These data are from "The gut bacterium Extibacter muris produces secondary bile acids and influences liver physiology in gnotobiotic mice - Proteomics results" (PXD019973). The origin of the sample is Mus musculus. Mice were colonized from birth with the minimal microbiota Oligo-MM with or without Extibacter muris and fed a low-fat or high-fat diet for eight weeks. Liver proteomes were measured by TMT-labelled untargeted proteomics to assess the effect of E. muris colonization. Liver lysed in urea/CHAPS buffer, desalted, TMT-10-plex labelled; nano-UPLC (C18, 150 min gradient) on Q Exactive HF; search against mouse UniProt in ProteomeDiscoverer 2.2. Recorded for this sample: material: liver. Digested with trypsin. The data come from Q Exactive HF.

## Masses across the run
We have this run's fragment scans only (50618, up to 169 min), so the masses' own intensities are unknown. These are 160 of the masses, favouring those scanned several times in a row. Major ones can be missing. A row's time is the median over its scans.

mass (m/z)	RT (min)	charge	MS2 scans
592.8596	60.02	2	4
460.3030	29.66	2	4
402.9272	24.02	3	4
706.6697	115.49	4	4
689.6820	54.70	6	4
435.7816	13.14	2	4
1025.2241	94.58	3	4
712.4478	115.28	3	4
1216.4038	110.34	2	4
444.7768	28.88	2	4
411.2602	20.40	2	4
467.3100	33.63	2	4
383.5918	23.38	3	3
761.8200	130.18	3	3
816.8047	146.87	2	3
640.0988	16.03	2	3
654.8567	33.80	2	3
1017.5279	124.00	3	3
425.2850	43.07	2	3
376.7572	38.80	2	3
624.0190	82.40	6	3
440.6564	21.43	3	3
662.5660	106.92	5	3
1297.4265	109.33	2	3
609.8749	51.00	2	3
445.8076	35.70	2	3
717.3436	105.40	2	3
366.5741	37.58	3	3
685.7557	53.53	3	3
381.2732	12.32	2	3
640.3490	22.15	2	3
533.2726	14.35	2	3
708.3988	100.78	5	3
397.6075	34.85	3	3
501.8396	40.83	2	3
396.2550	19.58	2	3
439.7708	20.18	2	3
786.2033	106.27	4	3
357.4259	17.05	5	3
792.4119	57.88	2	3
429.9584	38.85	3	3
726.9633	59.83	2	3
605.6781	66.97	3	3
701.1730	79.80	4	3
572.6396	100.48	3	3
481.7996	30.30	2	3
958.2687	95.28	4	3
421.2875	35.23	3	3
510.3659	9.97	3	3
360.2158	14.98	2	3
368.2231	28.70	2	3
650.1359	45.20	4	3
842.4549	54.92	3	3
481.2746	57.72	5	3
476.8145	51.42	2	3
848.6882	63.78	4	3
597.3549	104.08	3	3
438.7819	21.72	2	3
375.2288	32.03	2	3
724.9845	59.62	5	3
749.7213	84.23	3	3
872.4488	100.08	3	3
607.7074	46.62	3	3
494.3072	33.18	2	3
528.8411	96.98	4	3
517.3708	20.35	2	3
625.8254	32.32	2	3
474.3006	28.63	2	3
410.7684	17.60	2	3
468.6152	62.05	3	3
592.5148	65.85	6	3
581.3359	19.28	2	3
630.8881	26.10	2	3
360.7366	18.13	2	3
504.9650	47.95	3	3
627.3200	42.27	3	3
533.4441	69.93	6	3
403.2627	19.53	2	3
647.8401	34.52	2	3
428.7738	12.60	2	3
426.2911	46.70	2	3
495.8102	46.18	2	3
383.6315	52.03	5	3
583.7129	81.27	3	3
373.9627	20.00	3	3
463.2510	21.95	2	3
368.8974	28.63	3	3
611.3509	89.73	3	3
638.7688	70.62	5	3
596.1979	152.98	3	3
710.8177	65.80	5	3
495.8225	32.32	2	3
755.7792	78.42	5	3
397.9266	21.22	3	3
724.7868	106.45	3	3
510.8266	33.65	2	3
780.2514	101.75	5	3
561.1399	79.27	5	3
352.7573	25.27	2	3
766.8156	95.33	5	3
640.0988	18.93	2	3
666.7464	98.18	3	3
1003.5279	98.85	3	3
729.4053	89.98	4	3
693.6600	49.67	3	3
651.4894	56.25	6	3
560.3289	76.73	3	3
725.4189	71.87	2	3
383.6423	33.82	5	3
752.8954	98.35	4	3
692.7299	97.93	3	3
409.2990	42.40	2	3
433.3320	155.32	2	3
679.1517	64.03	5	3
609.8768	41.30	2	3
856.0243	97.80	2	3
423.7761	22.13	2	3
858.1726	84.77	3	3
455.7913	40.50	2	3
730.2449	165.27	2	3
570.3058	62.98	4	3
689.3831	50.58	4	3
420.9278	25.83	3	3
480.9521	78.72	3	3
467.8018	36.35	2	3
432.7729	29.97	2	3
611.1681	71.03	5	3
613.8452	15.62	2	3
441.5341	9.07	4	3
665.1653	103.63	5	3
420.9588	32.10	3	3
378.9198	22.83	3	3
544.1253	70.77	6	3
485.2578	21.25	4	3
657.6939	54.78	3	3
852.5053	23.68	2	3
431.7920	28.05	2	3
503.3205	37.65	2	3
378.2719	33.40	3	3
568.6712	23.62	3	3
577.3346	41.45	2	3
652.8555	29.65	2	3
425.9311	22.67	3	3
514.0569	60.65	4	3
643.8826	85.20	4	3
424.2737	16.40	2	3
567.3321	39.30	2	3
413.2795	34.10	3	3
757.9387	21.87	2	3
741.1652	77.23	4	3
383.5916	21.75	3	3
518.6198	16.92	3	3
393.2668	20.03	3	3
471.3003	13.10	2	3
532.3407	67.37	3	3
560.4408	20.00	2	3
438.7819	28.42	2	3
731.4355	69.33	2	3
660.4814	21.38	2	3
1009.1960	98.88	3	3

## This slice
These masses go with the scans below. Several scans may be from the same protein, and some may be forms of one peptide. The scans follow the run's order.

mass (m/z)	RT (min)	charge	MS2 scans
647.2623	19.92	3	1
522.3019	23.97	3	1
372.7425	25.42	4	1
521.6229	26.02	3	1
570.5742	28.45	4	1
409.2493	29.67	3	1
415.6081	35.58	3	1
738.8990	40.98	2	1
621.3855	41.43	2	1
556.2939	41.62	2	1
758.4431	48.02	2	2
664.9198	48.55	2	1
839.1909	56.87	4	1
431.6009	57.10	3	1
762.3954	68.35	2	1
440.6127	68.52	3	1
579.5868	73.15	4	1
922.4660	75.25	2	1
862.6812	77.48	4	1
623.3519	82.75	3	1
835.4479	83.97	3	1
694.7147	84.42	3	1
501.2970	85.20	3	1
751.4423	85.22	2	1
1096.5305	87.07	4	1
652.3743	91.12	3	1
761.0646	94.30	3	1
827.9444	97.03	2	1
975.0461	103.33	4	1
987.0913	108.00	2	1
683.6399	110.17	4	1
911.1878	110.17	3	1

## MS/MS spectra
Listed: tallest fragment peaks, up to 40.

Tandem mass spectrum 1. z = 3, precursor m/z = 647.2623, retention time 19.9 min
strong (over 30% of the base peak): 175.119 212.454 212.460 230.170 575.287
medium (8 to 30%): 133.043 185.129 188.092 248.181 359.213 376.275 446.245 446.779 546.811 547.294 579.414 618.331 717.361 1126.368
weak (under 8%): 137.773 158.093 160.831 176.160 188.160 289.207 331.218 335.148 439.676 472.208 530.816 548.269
Assigned peaks:
230.170  cleaved tag
575.287  b3
175.119  y1
717.361  b5
359.213  b1
133.043  imm. C(cam)
547.294  a3
1126.368  y8
446.245  b2
158.093  y1-17
472.208  y3
335.148  y2
331.218  a1
Proposed sequence: (tmt)-ESEAAPSSC(cam)C(cam)C(cam)HC(cam)R
Posterior probability: 98%

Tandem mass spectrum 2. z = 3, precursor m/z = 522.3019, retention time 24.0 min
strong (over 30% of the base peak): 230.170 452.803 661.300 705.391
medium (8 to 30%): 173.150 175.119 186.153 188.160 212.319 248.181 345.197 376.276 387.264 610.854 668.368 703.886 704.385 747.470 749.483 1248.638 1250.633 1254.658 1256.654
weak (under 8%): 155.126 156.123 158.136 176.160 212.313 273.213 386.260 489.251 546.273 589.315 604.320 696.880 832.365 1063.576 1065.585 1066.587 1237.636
Assigned peaks:
230.170  cleaved tag
661.300  b5
452.803  y4(2+)
376.276  y1
345.197  b1
610.854  y8(2+)
832.365  b7
489.251  b3
546.273  b4
Proposed sequence: (tmt)-DGSGDGNK(tmt)K(tmt)
Posterior probability: 99%

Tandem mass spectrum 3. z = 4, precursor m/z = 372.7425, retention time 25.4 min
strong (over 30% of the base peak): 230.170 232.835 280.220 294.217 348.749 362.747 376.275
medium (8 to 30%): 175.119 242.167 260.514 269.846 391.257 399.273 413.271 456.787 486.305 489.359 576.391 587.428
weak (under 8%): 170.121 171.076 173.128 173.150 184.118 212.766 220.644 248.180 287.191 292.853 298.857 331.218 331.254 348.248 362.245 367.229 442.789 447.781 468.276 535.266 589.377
Assigned peaks:
376.275  y1
230.170  cleaved tag
362.747  b2(2+)
294.217  b1(2+)
489.359  y2
576.391  y3
242.167  b2(3+)
587.428  b1
413.271  b3(2+)
456.787  b4(2+)
447.781  b4-18(2+)
Proposed sequence: (tmt)-K(tmt)HTSSLK(tmt)
Posterior probability: 99%

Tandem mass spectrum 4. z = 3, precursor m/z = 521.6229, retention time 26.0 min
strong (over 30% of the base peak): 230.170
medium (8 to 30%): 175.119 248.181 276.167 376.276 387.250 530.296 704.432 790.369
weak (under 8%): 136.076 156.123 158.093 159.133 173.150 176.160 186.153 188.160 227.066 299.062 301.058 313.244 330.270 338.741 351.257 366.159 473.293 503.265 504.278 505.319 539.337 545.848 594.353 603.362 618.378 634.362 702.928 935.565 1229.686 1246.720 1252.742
Assigned peaks:
230.170  cleaved tag
387.250  b3(2+)
276.167  y2
530.296  b7(2+)
790.369  y8
175.119  y1
504.278  y4
158.093  y1-17
Proposed sequence: (tmt)-AK(tmt)N(deam)GGGDVETR
Posterior probability: 70%

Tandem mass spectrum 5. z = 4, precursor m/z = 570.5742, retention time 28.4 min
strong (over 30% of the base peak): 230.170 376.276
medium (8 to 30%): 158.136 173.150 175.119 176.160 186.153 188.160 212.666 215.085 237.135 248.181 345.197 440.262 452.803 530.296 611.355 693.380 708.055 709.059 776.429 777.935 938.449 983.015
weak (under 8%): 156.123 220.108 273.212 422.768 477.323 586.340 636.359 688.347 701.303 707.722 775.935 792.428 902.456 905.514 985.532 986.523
Against scan 2, this peptide measures about 714.38 Da heavier. Recurring here: scan 2's b1, y1 and y4(2+).
Assigned peaks:
230.170  cleaved tag
376.276  y1
452.803  y4(2+)
530.296  b6(2+)
345.197  b1
688.347  b10(2+)
Proposed sequence: (tmt)-DGANK(tmt)DGSGDGNK(tmt)K(tmt)
Posterior probability: 90%

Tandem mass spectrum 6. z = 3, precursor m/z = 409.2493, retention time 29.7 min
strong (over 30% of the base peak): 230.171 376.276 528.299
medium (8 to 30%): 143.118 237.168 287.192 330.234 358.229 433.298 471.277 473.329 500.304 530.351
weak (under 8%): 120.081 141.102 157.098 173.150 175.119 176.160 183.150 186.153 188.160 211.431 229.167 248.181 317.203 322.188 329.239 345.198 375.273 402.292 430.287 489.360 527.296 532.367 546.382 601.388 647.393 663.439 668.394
Assigned peaks:
528.299  b4
376.276  y1
230.171  cleaved tag
358.229  b2
473.329  y2
530.351  y3
500.304  a4
237.168  y2(2+)
330.234  a2
471.277  b3
287.192  b1
601.388  y4
Proposed sequence: (tmt)-GAP(ox)GPAGPK(tmt)
Posterior probability: 90%

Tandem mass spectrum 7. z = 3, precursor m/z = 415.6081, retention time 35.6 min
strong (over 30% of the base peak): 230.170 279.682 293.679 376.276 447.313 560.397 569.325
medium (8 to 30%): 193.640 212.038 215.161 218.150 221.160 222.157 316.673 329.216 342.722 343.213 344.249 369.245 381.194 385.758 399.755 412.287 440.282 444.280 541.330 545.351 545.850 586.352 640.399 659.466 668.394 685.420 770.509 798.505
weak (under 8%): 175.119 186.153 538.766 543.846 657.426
Assigned peaks:
447.313  y2
569.325  b3-17
293.679  b3(2+)
230.170  cleaved tag
376.276  y1
560.397  y3
668.394  b4-17
586.352  b3
440.282  b2-17
193.640  b1(2+)
685.420  b4
770.509  a5
399.755  b5(2+)
798.505  b5
343.213  b4(2+)
659.466  y4
657.426  a4
Proposed sequence: (tmt)-RAEVLAK(tmt)
Posterior probability: 99%

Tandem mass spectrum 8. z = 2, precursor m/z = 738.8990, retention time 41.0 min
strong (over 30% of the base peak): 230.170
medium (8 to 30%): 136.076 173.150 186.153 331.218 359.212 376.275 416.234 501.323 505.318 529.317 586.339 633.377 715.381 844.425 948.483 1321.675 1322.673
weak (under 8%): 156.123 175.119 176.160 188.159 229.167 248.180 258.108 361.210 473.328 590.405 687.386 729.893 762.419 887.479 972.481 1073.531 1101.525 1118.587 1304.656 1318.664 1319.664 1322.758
Assigned peaks:
230.170  cleaved tag
376.275  y1
359.212  b1
331.218  a1
501.323  a3
416.234  b2
715.381  b5
505.318  y2
844.425  b6
948.483  y6
586.339  b4
529.317  b3
633.377  y3
687.386  a5
1073.531  a8
1118.587  y8
1101.525  b8
972.481  b7
258.108  internal-EQ
762.419  y4
729.893  precursor-18(2+)
Proposed sequence: (tmt)-EGLGEEQEK(tmt)
Posterior probability: 99%

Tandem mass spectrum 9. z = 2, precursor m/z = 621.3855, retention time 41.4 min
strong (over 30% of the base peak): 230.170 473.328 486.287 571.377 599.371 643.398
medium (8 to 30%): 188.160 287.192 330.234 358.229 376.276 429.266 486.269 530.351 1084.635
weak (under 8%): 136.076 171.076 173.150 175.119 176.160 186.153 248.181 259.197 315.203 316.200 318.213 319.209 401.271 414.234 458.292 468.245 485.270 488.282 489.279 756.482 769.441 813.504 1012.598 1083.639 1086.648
Assigned peaks:
643.398  y4
486.287  b4
230.170  cleaved tag
571.377  a5
599.371  b5
473.328  y2
358.229  b2
429.266  b3
330.234  a2
287.192  b1
376.276  y1
530.351  y3
769.441  b7
401.271  a3
458.292  a4
813.504  y6
756.482  y5
259.197  a1
171.076  internal-P(ox)G
Proposed sequence: (tmt)-GAAGLP(ox)GPK(tmt)
Posterior probability: 90%

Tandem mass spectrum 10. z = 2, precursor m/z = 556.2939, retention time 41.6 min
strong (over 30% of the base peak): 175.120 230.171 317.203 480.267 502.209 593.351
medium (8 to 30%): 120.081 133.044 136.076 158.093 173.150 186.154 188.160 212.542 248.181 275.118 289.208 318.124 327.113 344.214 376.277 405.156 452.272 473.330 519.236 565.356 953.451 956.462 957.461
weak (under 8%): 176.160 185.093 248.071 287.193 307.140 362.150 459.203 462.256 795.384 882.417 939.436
Assigned peaks:
230.171  cleaved tag
480.267  b2
593.351  b3
175.120  y1
502.209  y4-17
317.203  b1
519.236  y4
136.076  imm. Y
452.272  a2
565.356  a3
318.124  y2-17
158.093  y1-17
133.044  imm. C(cam)
405.156  y3-17
289.208  a1
185.093  internal-PS
248.071  internal-SC(cam)
795.384  y6
462.256  b2-18
Proposed sequence: (tmt)-SYIPSC(cam)R
Posterior probability: 98%

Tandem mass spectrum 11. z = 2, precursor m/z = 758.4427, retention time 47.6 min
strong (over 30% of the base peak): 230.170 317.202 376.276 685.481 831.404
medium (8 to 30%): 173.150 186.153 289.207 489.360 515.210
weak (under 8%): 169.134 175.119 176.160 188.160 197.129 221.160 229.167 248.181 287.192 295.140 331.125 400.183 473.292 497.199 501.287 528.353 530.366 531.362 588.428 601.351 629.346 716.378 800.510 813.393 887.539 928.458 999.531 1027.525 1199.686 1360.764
Assigned peaks:
230.170  cleaved tag
685.481  y4
376.276  y1
831.404  b6
317.202  b1
489.360  y2
289.207  a1
515.210  internal-PSQSD
629.346  b4
501.287  b3
601.351  a4
1199.686  y9
169.134  internal-PV-28
588.428  y3
1027.525  b8
999.531  a8
716.378  b5
197.129  internal-PV
928.458  b7
813.393  b6-18
887.539  y6
800.510  y5
473.292  a3
400.183  internal-PSQS
331.125  internal-QSD
Proposed sequence: (tmt)-SPSQSDPVLK(tmt)
Posterior probability: 99%

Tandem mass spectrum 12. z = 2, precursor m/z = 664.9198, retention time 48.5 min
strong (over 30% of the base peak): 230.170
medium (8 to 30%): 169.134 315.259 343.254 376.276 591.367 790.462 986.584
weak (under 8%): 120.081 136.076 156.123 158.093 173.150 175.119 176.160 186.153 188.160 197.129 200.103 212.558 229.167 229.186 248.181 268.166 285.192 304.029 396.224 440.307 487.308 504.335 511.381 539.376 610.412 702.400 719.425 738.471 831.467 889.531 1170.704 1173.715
Assigned peaks:
230.170  cleaved tag
315.259  a1
343.254  b1
986.584  y7
376.276  y1
591.367  y3
790.462  y5
169.134  internal-PV-28
504.335  y2
197.129  internal-PV
719.425  y4
268.166  internal-PVA
539.376  b3
610.412  b4
889.531  y6
440.307  b2
702.400  y4-17
487.308  y2-17
738.471  b5
511.381  a3
396.224  internal-PVAQ
200.103  internal-AQ
Proposed sequence: (tmt)-LPVAQSQK(tmt)
Posterior probability: 99%

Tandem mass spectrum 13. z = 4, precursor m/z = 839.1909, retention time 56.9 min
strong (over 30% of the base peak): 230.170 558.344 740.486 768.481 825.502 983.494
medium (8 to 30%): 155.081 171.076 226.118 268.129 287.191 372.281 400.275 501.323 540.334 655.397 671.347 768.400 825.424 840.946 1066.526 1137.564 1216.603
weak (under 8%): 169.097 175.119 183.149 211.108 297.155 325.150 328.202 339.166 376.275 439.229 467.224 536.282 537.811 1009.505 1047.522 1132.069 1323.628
Assigned peaks:
558.344  b4
825.502  b7
740.486  a6
983.494  y19(2+)
230.170  cleaved tag
768.481  b6
840.946  y16(2+)
268.129  internal-GPP(ox)
501.323  b3
400.275  b2
768.400  y8
655.397  b5
1066.526  y12
155.081  internal-GP
1137.564  y13
287.191  b1
372.281  a2
1216.603  y25(2+)
226.118  internal-GPA
671.347  y7
171.076  internal-P(ox)G
540.334  b4-18
825.424  y9
1047.522  y21(2+)
325.150  internal-GPP(ox)G
1009.505  y11
1323.628  y15
175.119  y1
467.224  internal-P(ox)GPAGA
339.166  internal-P(ox)GPA
297.155  internal-PAGA
211.108  internal-PP(ox)
169.097  internal-PA
Proposed sequence: (tmt)-GLTGPIGPP(ox)GPAGAP(ox)GDK(tmt)GEAGPSGPP(ox)GPTGAR
Posterior probability: 60%

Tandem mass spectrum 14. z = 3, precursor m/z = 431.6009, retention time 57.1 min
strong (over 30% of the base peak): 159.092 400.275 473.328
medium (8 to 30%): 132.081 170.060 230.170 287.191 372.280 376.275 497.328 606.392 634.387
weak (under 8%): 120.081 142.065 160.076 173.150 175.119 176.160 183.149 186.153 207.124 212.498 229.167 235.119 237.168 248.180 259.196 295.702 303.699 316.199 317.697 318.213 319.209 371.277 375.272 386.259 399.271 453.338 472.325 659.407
Assigned peaks:
400.275  b2
159.092  imm. W
473.328  y2
230.170  cleaved tag
376.275  y1
372.280  a2
287.191  b1
606.392  a4
634.387  b4
497.328  b3
207.124  internal-PH-28
237.168  y2(2+)
235.119  internal-PH
259.196  a1
317.697  b4(2+)
659.407  y3
Proposed sequence: (tmt)-GLPHWPK(tmt)
Posterior probability: 99%

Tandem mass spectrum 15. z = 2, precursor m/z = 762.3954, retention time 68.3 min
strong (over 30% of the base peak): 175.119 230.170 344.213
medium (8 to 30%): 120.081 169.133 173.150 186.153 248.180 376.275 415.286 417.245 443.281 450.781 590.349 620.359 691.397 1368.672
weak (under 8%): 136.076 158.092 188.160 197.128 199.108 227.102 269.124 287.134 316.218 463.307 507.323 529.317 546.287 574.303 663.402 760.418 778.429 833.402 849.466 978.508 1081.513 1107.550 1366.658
Assigned peaks:
230.170  cleaved tag
175.119  y1
344.213  b1
443.281  b2
691.397  b4
415.286  a2
120.081  imm. F
590.349  b3
417.245  y3
316.218  a1
1081.513  y9
663.402  a4
978.508  b7
778.429  b5
546.287  y4
158.092  y1-17
849.466  b6
760.418  b5-18
1107.550  b8
287.134  y2-17
833.402  y7
Proposed sequence: (tmt)-NVFTSAEELER
Posterior probability: 99%

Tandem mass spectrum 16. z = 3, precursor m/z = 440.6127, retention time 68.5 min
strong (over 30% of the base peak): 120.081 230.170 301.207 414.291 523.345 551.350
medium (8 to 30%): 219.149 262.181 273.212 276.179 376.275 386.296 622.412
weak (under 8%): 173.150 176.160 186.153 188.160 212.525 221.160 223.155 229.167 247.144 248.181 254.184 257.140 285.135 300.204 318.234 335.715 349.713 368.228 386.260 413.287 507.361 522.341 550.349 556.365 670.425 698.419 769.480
Assigned peaks:
414.291  b2
120.081  imm. F
301.207  b1
523.345  y2
230.170  cleaved tag
551.350  b3
376.275  y1
276.179  b3(2+)
386.296  a2
622.412  y3
273.212  a1
219.149  internal-FV-28
769.480  y4
670.425  a4
257.140  internal-HF-28
349.713  b4(2+)
247.144  internal-FV
698.419  b4
285.135  internal-HF
Proposed sequence: (tmt)-ALHFVFK(tmt)
Posterior probability: 99%

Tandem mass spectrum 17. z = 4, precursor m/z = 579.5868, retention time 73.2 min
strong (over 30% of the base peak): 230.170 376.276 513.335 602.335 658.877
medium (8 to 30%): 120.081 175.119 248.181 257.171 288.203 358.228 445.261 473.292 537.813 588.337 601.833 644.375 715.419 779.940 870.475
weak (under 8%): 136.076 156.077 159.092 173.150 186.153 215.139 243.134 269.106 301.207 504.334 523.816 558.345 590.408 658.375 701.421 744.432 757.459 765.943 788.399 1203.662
Assigned peaks:
602.335  b6(2+)
230.170  cleaved tag
376.276  y1
658.877  b7(2+)
513.335  y2
257.171  y2(2+)
537.813  b5(2+)
644.375  y3
715.419  b8(2+)
779.940  b9(2+)
473.292  b4(2+)
358.228  b1
757.459  y4
1203.662  b6
215.139  internal-EL-28
243.134  internal-EL
269.106  internal-MH
Proposed sequence: (tmt)-QK(tmt)TEEELLEIMHK(tmt)
Posterior probability: 99%

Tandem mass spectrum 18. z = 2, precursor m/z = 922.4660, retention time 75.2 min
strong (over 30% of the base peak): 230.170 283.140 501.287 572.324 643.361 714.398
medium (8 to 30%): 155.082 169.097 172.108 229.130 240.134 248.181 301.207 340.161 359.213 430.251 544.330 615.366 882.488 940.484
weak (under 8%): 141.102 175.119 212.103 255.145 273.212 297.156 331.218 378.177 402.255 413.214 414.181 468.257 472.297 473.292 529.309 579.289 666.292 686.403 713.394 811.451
Assigned peaks:
230.170  cleaved tag
359.213  b1
940.484  y9
331.218  a1
472.297  b2
413.214  y4-17
175.119  y1
529.309  y5
Proposed sequence: (tmt)-EIWMN(deam)GQPEVPGTR
Posterior probability: 55%

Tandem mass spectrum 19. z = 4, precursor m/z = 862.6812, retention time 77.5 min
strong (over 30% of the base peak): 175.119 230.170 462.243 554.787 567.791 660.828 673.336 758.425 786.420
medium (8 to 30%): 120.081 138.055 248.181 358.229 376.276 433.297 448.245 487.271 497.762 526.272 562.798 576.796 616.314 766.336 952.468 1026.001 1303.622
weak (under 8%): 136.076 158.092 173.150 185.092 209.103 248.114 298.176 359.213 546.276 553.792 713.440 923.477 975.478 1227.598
Assigned peaks:
786.420  b5
660.828  y10(2+)
673.336  b4
230.170  cleaved tag
462.243  b6(2+)
758.425  a5
554.787  y8(2+)
175.119  y1
567.791  b9-18(2+)
526.272  b8(2+)
1303.622  y10-17
616.314  b3
487.271  b2
576.796  b9(2+)
358.229  b1
497.762  b7(2+)
952.468  y7
1026.001  y17(2+)
158.092  y1-17
923.477  b6
975.478  y16(2+)
209.103  internal-HA
546.276  y8-17(2+)
136.076  imm. Y
Proposed sequence: (tmt)-QEEGLHAGTMLTTLTAQDPDRYMQQNIR picked at isotope +1
Posterior probability: 99%

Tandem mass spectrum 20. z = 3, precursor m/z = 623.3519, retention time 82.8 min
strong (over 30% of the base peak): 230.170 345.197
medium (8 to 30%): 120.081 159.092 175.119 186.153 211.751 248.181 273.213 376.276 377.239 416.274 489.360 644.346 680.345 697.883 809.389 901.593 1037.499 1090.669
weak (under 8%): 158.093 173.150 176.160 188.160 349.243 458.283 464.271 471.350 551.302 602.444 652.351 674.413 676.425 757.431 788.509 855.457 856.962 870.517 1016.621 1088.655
Assigned peaks:
230.170  cleaved tag
175.119  y1
416.274  y4(2+)
120.081  imm. F
159.092  imm. W
680.345  b4
1037.499  b7
809.389  b5
697.883  b8(2+)
377.239  b1
349.243  a1
551.302  b3
464.271  b2
652.351  a4
158.093  y1-17
Proposed sequence: (tmt)-FSSEELDK(tmt)LWR
Posterior probability: 99%

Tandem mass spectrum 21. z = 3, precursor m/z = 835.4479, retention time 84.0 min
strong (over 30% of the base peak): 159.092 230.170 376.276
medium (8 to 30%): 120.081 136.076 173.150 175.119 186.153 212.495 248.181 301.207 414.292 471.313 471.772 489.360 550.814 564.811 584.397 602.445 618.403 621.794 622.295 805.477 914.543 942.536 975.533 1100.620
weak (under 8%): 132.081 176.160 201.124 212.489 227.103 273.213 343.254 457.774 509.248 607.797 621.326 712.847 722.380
Assigned peaks:
230.170  cleaved tag
376.276  y1
159.092  imm. W
489.360  y2
120.081  imm. F
471.772  b7(2+)
942.536  b7
914.543  a7
618.403  y3
975.533  y7
564.811  b8(2+)
Proposed sequence: (tmt)-RGPSPAFWWVNGQGDEIK(tmt) picked at isotope +2
Posterior probability: 50%
Runners-up: (tmt)-RGPSPAFWWVN(deam)GQGDEIK(tmt) picked at isotope +1 (40%)

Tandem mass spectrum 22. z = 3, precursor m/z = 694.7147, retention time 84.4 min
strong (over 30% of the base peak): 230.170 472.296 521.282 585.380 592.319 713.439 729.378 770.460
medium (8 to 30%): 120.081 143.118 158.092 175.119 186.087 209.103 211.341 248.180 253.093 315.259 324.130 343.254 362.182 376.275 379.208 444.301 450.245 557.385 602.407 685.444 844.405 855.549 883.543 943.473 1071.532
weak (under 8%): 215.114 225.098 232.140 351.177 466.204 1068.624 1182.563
Assigned peaks:
770.460  b5
472.296  b2
729.378  y7
713.439  b4
585.380  b3
592.319  y6
230.170  cleaved tag
521.282  y5
343.254  b1
883.543  b6
175.119  y1
120.081  imm. F
844.405  y8
1071.532  y11
444.301  a2
209.103  internal-HA
253.093  internal-DH
450.245  y4
855.549  a6
186.087  internal-QG
362.182  y3-17
315.259  a1
943.473  y9
324.130  internal-DHA
158.092  y1-17
557.385  a3
685.444  a4
379.208  y3
1182.563  y12-17
225.098  internal-DH-28
232.140  y2
1068.624  b8
351.177  internal-HAAA
215.114  y2-17
Proposed sequence: (tmt)-LELQGIQGAVDHAAAFGR
Posterior probability: 99%

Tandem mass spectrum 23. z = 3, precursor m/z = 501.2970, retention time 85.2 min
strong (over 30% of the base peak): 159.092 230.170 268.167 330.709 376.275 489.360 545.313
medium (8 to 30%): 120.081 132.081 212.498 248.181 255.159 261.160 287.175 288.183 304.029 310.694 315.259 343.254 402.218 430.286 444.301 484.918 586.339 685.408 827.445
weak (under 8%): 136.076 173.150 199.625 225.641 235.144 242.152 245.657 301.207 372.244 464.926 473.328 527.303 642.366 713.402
Assigned peaks:
545.313  b3
376.275  y1
230.170  cleaved tag
159.092  imm. W
489.360  y2
343.254  b1
315.259  a1
430.286  b2
827.445  b6
685.408  a5
642.366  b4
713.402  b5
527.303  b3-18
Proposed sequence: (tmt)-LSDPANWLK(tmt)
Posterior probability: 99%

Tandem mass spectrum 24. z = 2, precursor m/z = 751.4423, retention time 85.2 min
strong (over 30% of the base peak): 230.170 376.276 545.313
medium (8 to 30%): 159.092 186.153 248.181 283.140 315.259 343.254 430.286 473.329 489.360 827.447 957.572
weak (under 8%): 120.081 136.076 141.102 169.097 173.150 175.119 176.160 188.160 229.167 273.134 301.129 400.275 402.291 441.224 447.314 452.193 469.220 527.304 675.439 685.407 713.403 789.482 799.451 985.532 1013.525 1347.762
The same neutral mass as scan 23, in a different charge state and at about the same time. Recurring here: that scan's b1, b2, b3, b5, b6, y1 and y2.
Assigned peaks:
230.170  cleaved tag
545.313  b3
376.276  y1
315.259  a1
343.254  b1
489.360  y2
957.572  y6
283.140  internal-PAN
430.286  b2
159.092  imm. W
827.447  b6
675.439  y3
169.097  internal-PA
789.482  y4
469.220  internal-PANW
527.304  b3-18
985.532  a7
402.291  a2
713.403  b5
1013.525  b7
685.407  a5
799.451  a6
273.134  internal-NW-28
141.102  internal-PA-28
301.129  internal-NW
Proposed sequence: (tmt)-LSDPANWLK(tmt)
Posterior probability: 99%

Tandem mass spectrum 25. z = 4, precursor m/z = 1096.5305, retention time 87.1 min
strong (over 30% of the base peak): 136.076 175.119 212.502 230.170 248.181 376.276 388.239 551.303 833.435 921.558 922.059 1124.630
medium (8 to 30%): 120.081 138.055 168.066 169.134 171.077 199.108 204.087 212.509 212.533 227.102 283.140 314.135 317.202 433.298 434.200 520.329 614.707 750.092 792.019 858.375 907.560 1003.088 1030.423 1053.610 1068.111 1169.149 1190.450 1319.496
Assigned peaks:
230.170  cleaved tag
922.059  b12(2+) isotope
921.558  b12(2+)
175.119  y1
136.076  imm. Y
1124.630  b15(2+)
1319.496  y11
858.375  y7
120.081  imm. F
434.200  y4
314.135  internal-SPE
1030.423  y9
614.707  b12(3+)
1003.088  b13(2+)
750.092  b15(3+)
1190.450  y10
Proposed sequence: (tmt)-IK(tmt)PTRPLGLFMEYENSPESTSEVEC(cam)GDFYNSGDR
Posterior probability: 90%

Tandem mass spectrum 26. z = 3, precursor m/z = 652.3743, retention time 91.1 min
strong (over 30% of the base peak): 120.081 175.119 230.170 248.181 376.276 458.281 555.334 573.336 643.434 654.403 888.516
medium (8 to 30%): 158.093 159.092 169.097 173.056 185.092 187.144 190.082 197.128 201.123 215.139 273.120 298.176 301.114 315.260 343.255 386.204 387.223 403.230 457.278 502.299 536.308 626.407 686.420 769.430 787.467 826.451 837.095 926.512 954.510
Assigned peaks:
458.281  b2
230.170  cleaved tag
175.119  y1
654.403  b4
555.334  b3
573.336  y5
888.516  y8
954.510  b7
769.430  b5
626.407  a4
787.467  y7
343.255  b1
686.420  y6
826.451  b6
187.144  internal-IT-28
215.139  internal-IT
315.260  a1
273.120  y2-17
301.114  internal-N(deam)GQ
502.299  y4
386.204  y3-17
173.056  internal-N(deam)G
403.230  y3
158.093  y1-17
197.128  internal-PV
387.223  internal-TTIA
926.512  a7
Proposed sequence: (tmt)-IDPVN(deam)GQITTIAVLDR
Posterior probability: 99%

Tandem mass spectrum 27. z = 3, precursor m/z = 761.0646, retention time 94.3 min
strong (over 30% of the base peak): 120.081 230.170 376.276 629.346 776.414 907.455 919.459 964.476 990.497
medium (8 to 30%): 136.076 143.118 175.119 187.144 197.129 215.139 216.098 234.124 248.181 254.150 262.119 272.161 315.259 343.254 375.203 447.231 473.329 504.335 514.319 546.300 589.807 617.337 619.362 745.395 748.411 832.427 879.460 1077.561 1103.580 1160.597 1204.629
Assigned peaks:
629.346  b4
964.476  b7
230.170  cleaved tag
776.414  b5
120.081  imm. F
907.455  b6
919.459  y9
990.497  y10
175.119  y1
447.231  y4
617.337  y6
254.150  internal-GIT-18
343.254  b1
1160.597  b9-18
832.427  y8
546.300  y5
187.144  internal-IT-28
215.139  internal-IT
745.395  y7
315.259  a1
1077.561  b8
1103.580  y11
1204.629  y12
879.460  a6
272.161  internal-GIT
216.098  internal-SQ
514.319  b3
197.129  internal-IT-18
Proposed sequence: (tmt)-LGNDFMGITLASSQAVSNAR
Posterior probability: 99%

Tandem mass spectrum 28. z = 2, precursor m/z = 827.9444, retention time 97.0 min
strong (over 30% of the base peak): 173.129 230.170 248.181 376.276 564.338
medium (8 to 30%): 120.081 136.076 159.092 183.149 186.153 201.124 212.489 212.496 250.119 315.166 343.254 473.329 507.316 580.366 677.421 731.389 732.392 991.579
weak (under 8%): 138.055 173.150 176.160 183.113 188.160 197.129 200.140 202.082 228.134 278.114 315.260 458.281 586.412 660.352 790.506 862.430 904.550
Assigned peaks:
230.170  cleaved tag
376.276  y1
564.338  y3
173.129  a2
677.421  y4
201.124  b2
136.076  imm. Y
315.166  b3
159.092  imm. W
507.316  y2
250.119  internal-NY-28
991.579  y7
228.134  internal-LN
790.506  y5
202.082  internal-SN
278.114  internal-NY
200.140  internal-LN-28
183.113  b2-18
904.550  y6
Proposed sequence: SLNYWSNLLGMK(tmt)
Posterior probability: 99%

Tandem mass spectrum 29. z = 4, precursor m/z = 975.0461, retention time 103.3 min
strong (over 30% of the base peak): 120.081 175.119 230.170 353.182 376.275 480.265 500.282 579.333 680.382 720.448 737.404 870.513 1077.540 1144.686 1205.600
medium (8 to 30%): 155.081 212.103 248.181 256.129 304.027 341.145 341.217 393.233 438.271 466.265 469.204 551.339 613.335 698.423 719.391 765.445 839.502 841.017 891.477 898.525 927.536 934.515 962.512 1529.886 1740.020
Assigned peaks:
230.170  cleaved tag
737.404  b5
1077.540  b9
680.382  b4
480.265  b2
1205.600  b10
579.333  b3
175.119  y1
500.282  y4
870.513  y14(2+)
120.081  imm. F
353.182  internal-PPTG
1144.686  y8
891.477  b7
341.145  internal-DQP
613.335  internal-PPTGIF
1529.886  y12
1740.020  y14
551.339  a3
393.233  b1
466.265  internal-PPTGI
438.271  internal-IINP
962.512  b8
765.445  y12(2+)
927.536  y15(2+)
934.515  a8
341.217  internal-IIN
719.391  b5-18
155.081  internal-GP
256.129  internal-TGP
469.204  internal-PGADQ
212.103  internal-NP
Proposed sequence: (tmt)-YSVTGPGADQPPTGIFIINPISGQLSVTK(tmt)PLDR
Posterior probability: 90%

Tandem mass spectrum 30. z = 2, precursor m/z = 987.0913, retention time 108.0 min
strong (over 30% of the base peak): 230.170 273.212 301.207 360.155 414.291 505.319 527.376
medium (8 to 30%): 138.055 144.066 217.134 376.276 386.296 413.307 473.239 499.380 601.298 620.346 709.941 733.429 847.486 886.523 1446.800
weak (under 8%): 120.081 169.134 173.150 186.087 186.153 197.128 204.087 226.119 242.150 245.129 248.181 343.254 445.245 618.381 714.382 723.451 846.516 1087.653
Assigned peaks:
230.170  cleaved tag
414.291  b2
301.207  b1
527.376  b3
505.319  y2
360.155  internal-PFD
273.212  a1
386.296  a2
376.276  y1
601.298  internal-PFDLQ
620.346  y3
733.429  y4
886.523  b6
499.380  a3
473.239  internal-LPFD
1446.800  y10
217.134  internal-PF-28
846.516  y5
245.129  internal-PF
120.081  imm. F
714.382  internal-PFDLQI
1087.653  y7
242.150  internal-LQ
Proposed sequence: (tmt)-AILPFDLQIIDEK(tmt)
Posterior probability: 99%

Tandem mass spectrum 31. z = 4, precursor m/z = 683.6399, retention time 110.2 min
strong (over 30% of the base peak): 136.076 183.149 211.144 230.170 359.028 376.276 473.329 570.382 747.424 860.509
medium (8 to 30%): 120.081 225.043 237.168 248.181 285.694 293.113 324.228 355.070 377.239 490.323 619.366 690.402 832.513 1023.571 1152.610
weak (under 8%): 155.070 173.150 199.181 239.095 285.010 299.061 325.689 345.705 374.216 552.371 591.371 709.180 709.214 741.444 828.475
Assigned peaks:
747.424  b5
473.329  y2
136.076  imm. Y
376.276  y1
570.382  y3
860.509  b6
211.144  internal-PI
183.149  internal-PI-28
230.170  cleaved tag
324.228  internal-PII
285.694  y3(2+)
619.366  b3
293.113  internal-YE
377.239  b1
690.402  b4
1152.610  b8
832.513  a6
1023.571  b7
120.081  imm. F
490.323  b2
237.168  y2(2+)
591.371  a3
552.371  y3-18
741.444  y5
828.475  y6
Proposed sequence: (tmt)-FLEAGIYEVPIIITDSGNPPK(tmt)
Posterior probability: 99%

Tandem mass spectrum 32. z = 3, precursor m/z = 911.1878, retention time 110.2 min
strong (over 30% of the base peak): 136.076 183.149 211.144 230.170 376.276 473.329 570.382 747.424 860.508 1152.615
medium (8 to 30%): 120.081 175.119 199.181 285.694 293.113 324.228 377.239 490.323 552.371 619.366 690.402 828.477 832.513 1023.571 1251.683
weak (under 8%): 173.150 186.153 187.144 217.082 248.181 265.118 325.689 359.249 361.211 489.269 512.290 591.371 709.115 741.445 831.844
The same neutral mass as scan 31, in a different charge state and at about the same time. Shared peaks include that scan's b7, b8, y1, y2, y3, y3(2+), y5 and y6.
Assigned peaks:
570.382  y3
376.276  y1
860.508  b6
747.424  b5
230.170  cleaved tag
473.329  y2
136.076  imm. Y
211.144  internal-PI
1152.615  b8
183.149  internal-PI-28
619.366  b3
690.402  b4
293.113  internal-YE
832.513  a6
1251.683  b9
1023.571  b7
324.228  internal-PII
377.239  b1
120.081  imm. F
285.694  y3(2+)
552.371  y3-18
490.323  b2
828.477  y6
741.445  y5
591.371  a3
265.118  internal-YE-28
359.249  y1-17
217.082  internal-TD
Proposed sequence: (tmt)-FLEAGIYEVPIIITDSGNPPK(tmt)
Posterior probability: 90%

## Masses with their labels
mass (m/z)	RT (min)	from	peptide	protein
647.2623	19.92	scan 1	(tmt)-ESEAAPSSC(cam)C(cam)C(cam)HC(cam)R	Selenop
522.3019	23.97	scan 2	(tmt)-DGSGDGNK(tmt)K(tmt)	Clpx
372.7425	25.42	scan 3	(tmt)-K(tmt)HTSSLK(tmt)	Aldh4a1
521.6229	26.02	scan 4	(tmt)-AK(tmt)N(deam)GGGDVETR (uncertain)	Ifi35, if the peptide is right
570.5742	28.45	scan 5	(tmt)-DGANK(tmt)DGSGDGNK(tmt)K(tmt)	Clpx
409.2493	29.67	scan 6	(tmt)-GAP(ox)GPAGPK(tmt)	Col1a1
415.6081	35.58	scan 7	(tmt)-RAEVLAK(tmt)	Aldh4a1 (or a close relative)
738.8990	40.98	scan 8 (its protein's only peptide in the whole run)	(tmt)-EGLGEEQEK(tmt)	Soat2 (rests on one peptide)
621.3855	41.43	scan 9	(tmt)-GAAGLP(ox)GPK(tmt)	Col1a1
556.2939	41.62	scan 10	(tmt)-SYIPSC(cam)R	Acsm1
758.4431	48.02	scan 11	(tmt)-SPSQSDPVLK(tmt)	Glod4
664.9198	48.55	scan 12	(tmt)-LPVAQSQK(tmt)	Immt
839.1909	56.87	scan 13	(tmt)-GLTGPIGPP(ox)GPAGAP(ox)GDK(tmt)GEAGPSGPP(ox)GPTGAR (uncertain)	Col1a1, if the peptide is right
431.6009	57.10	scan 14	(tmt)-GLPHWPK(tmt)	Ces1f
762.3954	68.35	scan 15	(tmt)-NVFTSAEELER	Eva1a (or a close relative)
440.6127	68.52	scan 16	(tmt)-ALHFVFK(tmt)	Glod4
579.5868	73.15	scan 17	(tmt)-QK(tmt)TEEELLEIMHK(tmt)	Ces1f
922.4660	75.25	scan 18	(tmt)-EIWMN(deam)GQPEVPGTR (uncertain)	Eva1a, if the peptide is right
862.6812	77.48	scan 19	(tmt)-QEEGLHAGTMLTTLTAQDPDRYMQQNIR picked at isotope +1	Cdh2
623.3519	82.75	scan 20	(tmt)-FSSEELDK(tmt)LWR	Lrpap1
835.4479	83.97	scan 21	(tmt)-RGPSPAFWWVNGQGDEIK(tmt) picked at isotope +2 (uncertain)	Acsm1
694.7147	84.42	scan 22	(tmt)-LELQGIQGAVDHAAAFGR	Glod4
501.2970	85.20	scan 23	(tmt)-LSDPANWLK(tmt)	Cdh2
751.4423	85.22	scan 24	(tmt)-LSDPANWLK(tmt)	Cdh2
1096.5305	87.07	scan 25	(tmt)-IK(tmt)PTRPLGLFMEYENSPESTSEVEC(cam)GDFYNSGDR	Acsm1
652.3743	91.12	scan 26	(tmt)-IDPVN(deam)GQITTIAVLDR	Cdh2
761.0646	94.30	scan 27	(tmt)-LGNDFMGITLASSQAVSNAR	Glod4
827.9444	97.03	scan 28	SLNYWSNLLGMK(tmt)	Glod4
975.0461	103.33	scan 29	(tmt)-YSVTGPGADQPPTGIFIINPISGQLSVTK(tmt)PLDR	Cdh2
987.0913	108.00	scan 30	(tmt)-AILPFDLQIIDEK(tmt)	Acsm1
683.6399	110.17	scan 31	(tmt)-FLEAGIYEVPIIITDSGNPPK(tmt)	Cdh2
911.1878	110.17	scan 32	(tmt)-FLEAGIYEVPIIITDSGNPPK(tmt)	Cdh2

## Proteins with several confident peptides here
- Scans 2 and 5: 2 peptides of ATP-dependent clpX-like chaperone, mitochondrial (Clpx, Q9JHS4). These scans cover residues 69-82 of its 634 residues.
- Scans 3 and 7: 2 peptides of Delta-1-pyrroline-5-carboxylate dehydrogenase, mitochondrial (Aldh4a1, Q8CHT0). These scans cover residues 24-30 and 139-145 of its 562 residues. 1 of the peptides could also come from a close relative.
- Scans 6 and 9: 2 peptides of Collagen alpha-1(I) chain (Col1a1, P11087). These scans cover residues 501-509 and 723-731 of its 1453 residues. Scan 13 may belong here too.
- Scans 10, 21, 25 and 30: 4 peptides of Acyl-coenzyme A synthetase ACSM1, mitochondrial (Acsm1, Q91VA0). These scans cover residues 64-81, 242-248, 388-400 and 416-449 of its 573 residues.
- Scans 11, 16, 22, 27 and 28: 5 peptides of Glyoxalase domain-containing protein 4 (Glod4, Q9CPV4). These scans cover residues 6-12, 82-101, 131-140, 151-162 and 184-201 of its 298 residues.
- Scans 14 and 17: 2 peptides of Carboxylesterase 1F (Ces1f, Q91WU0). These scans cover residues 287-299 and 511-517 of its 561 residues.
- Scans 19, 23, 24, 26, 29, 31 and 32: 5 peptides of Cadherin-2 (Cdh2, P15116). These scans cover residues 195-227, 506-533, 537-561 and 670-690 of its 906 residues.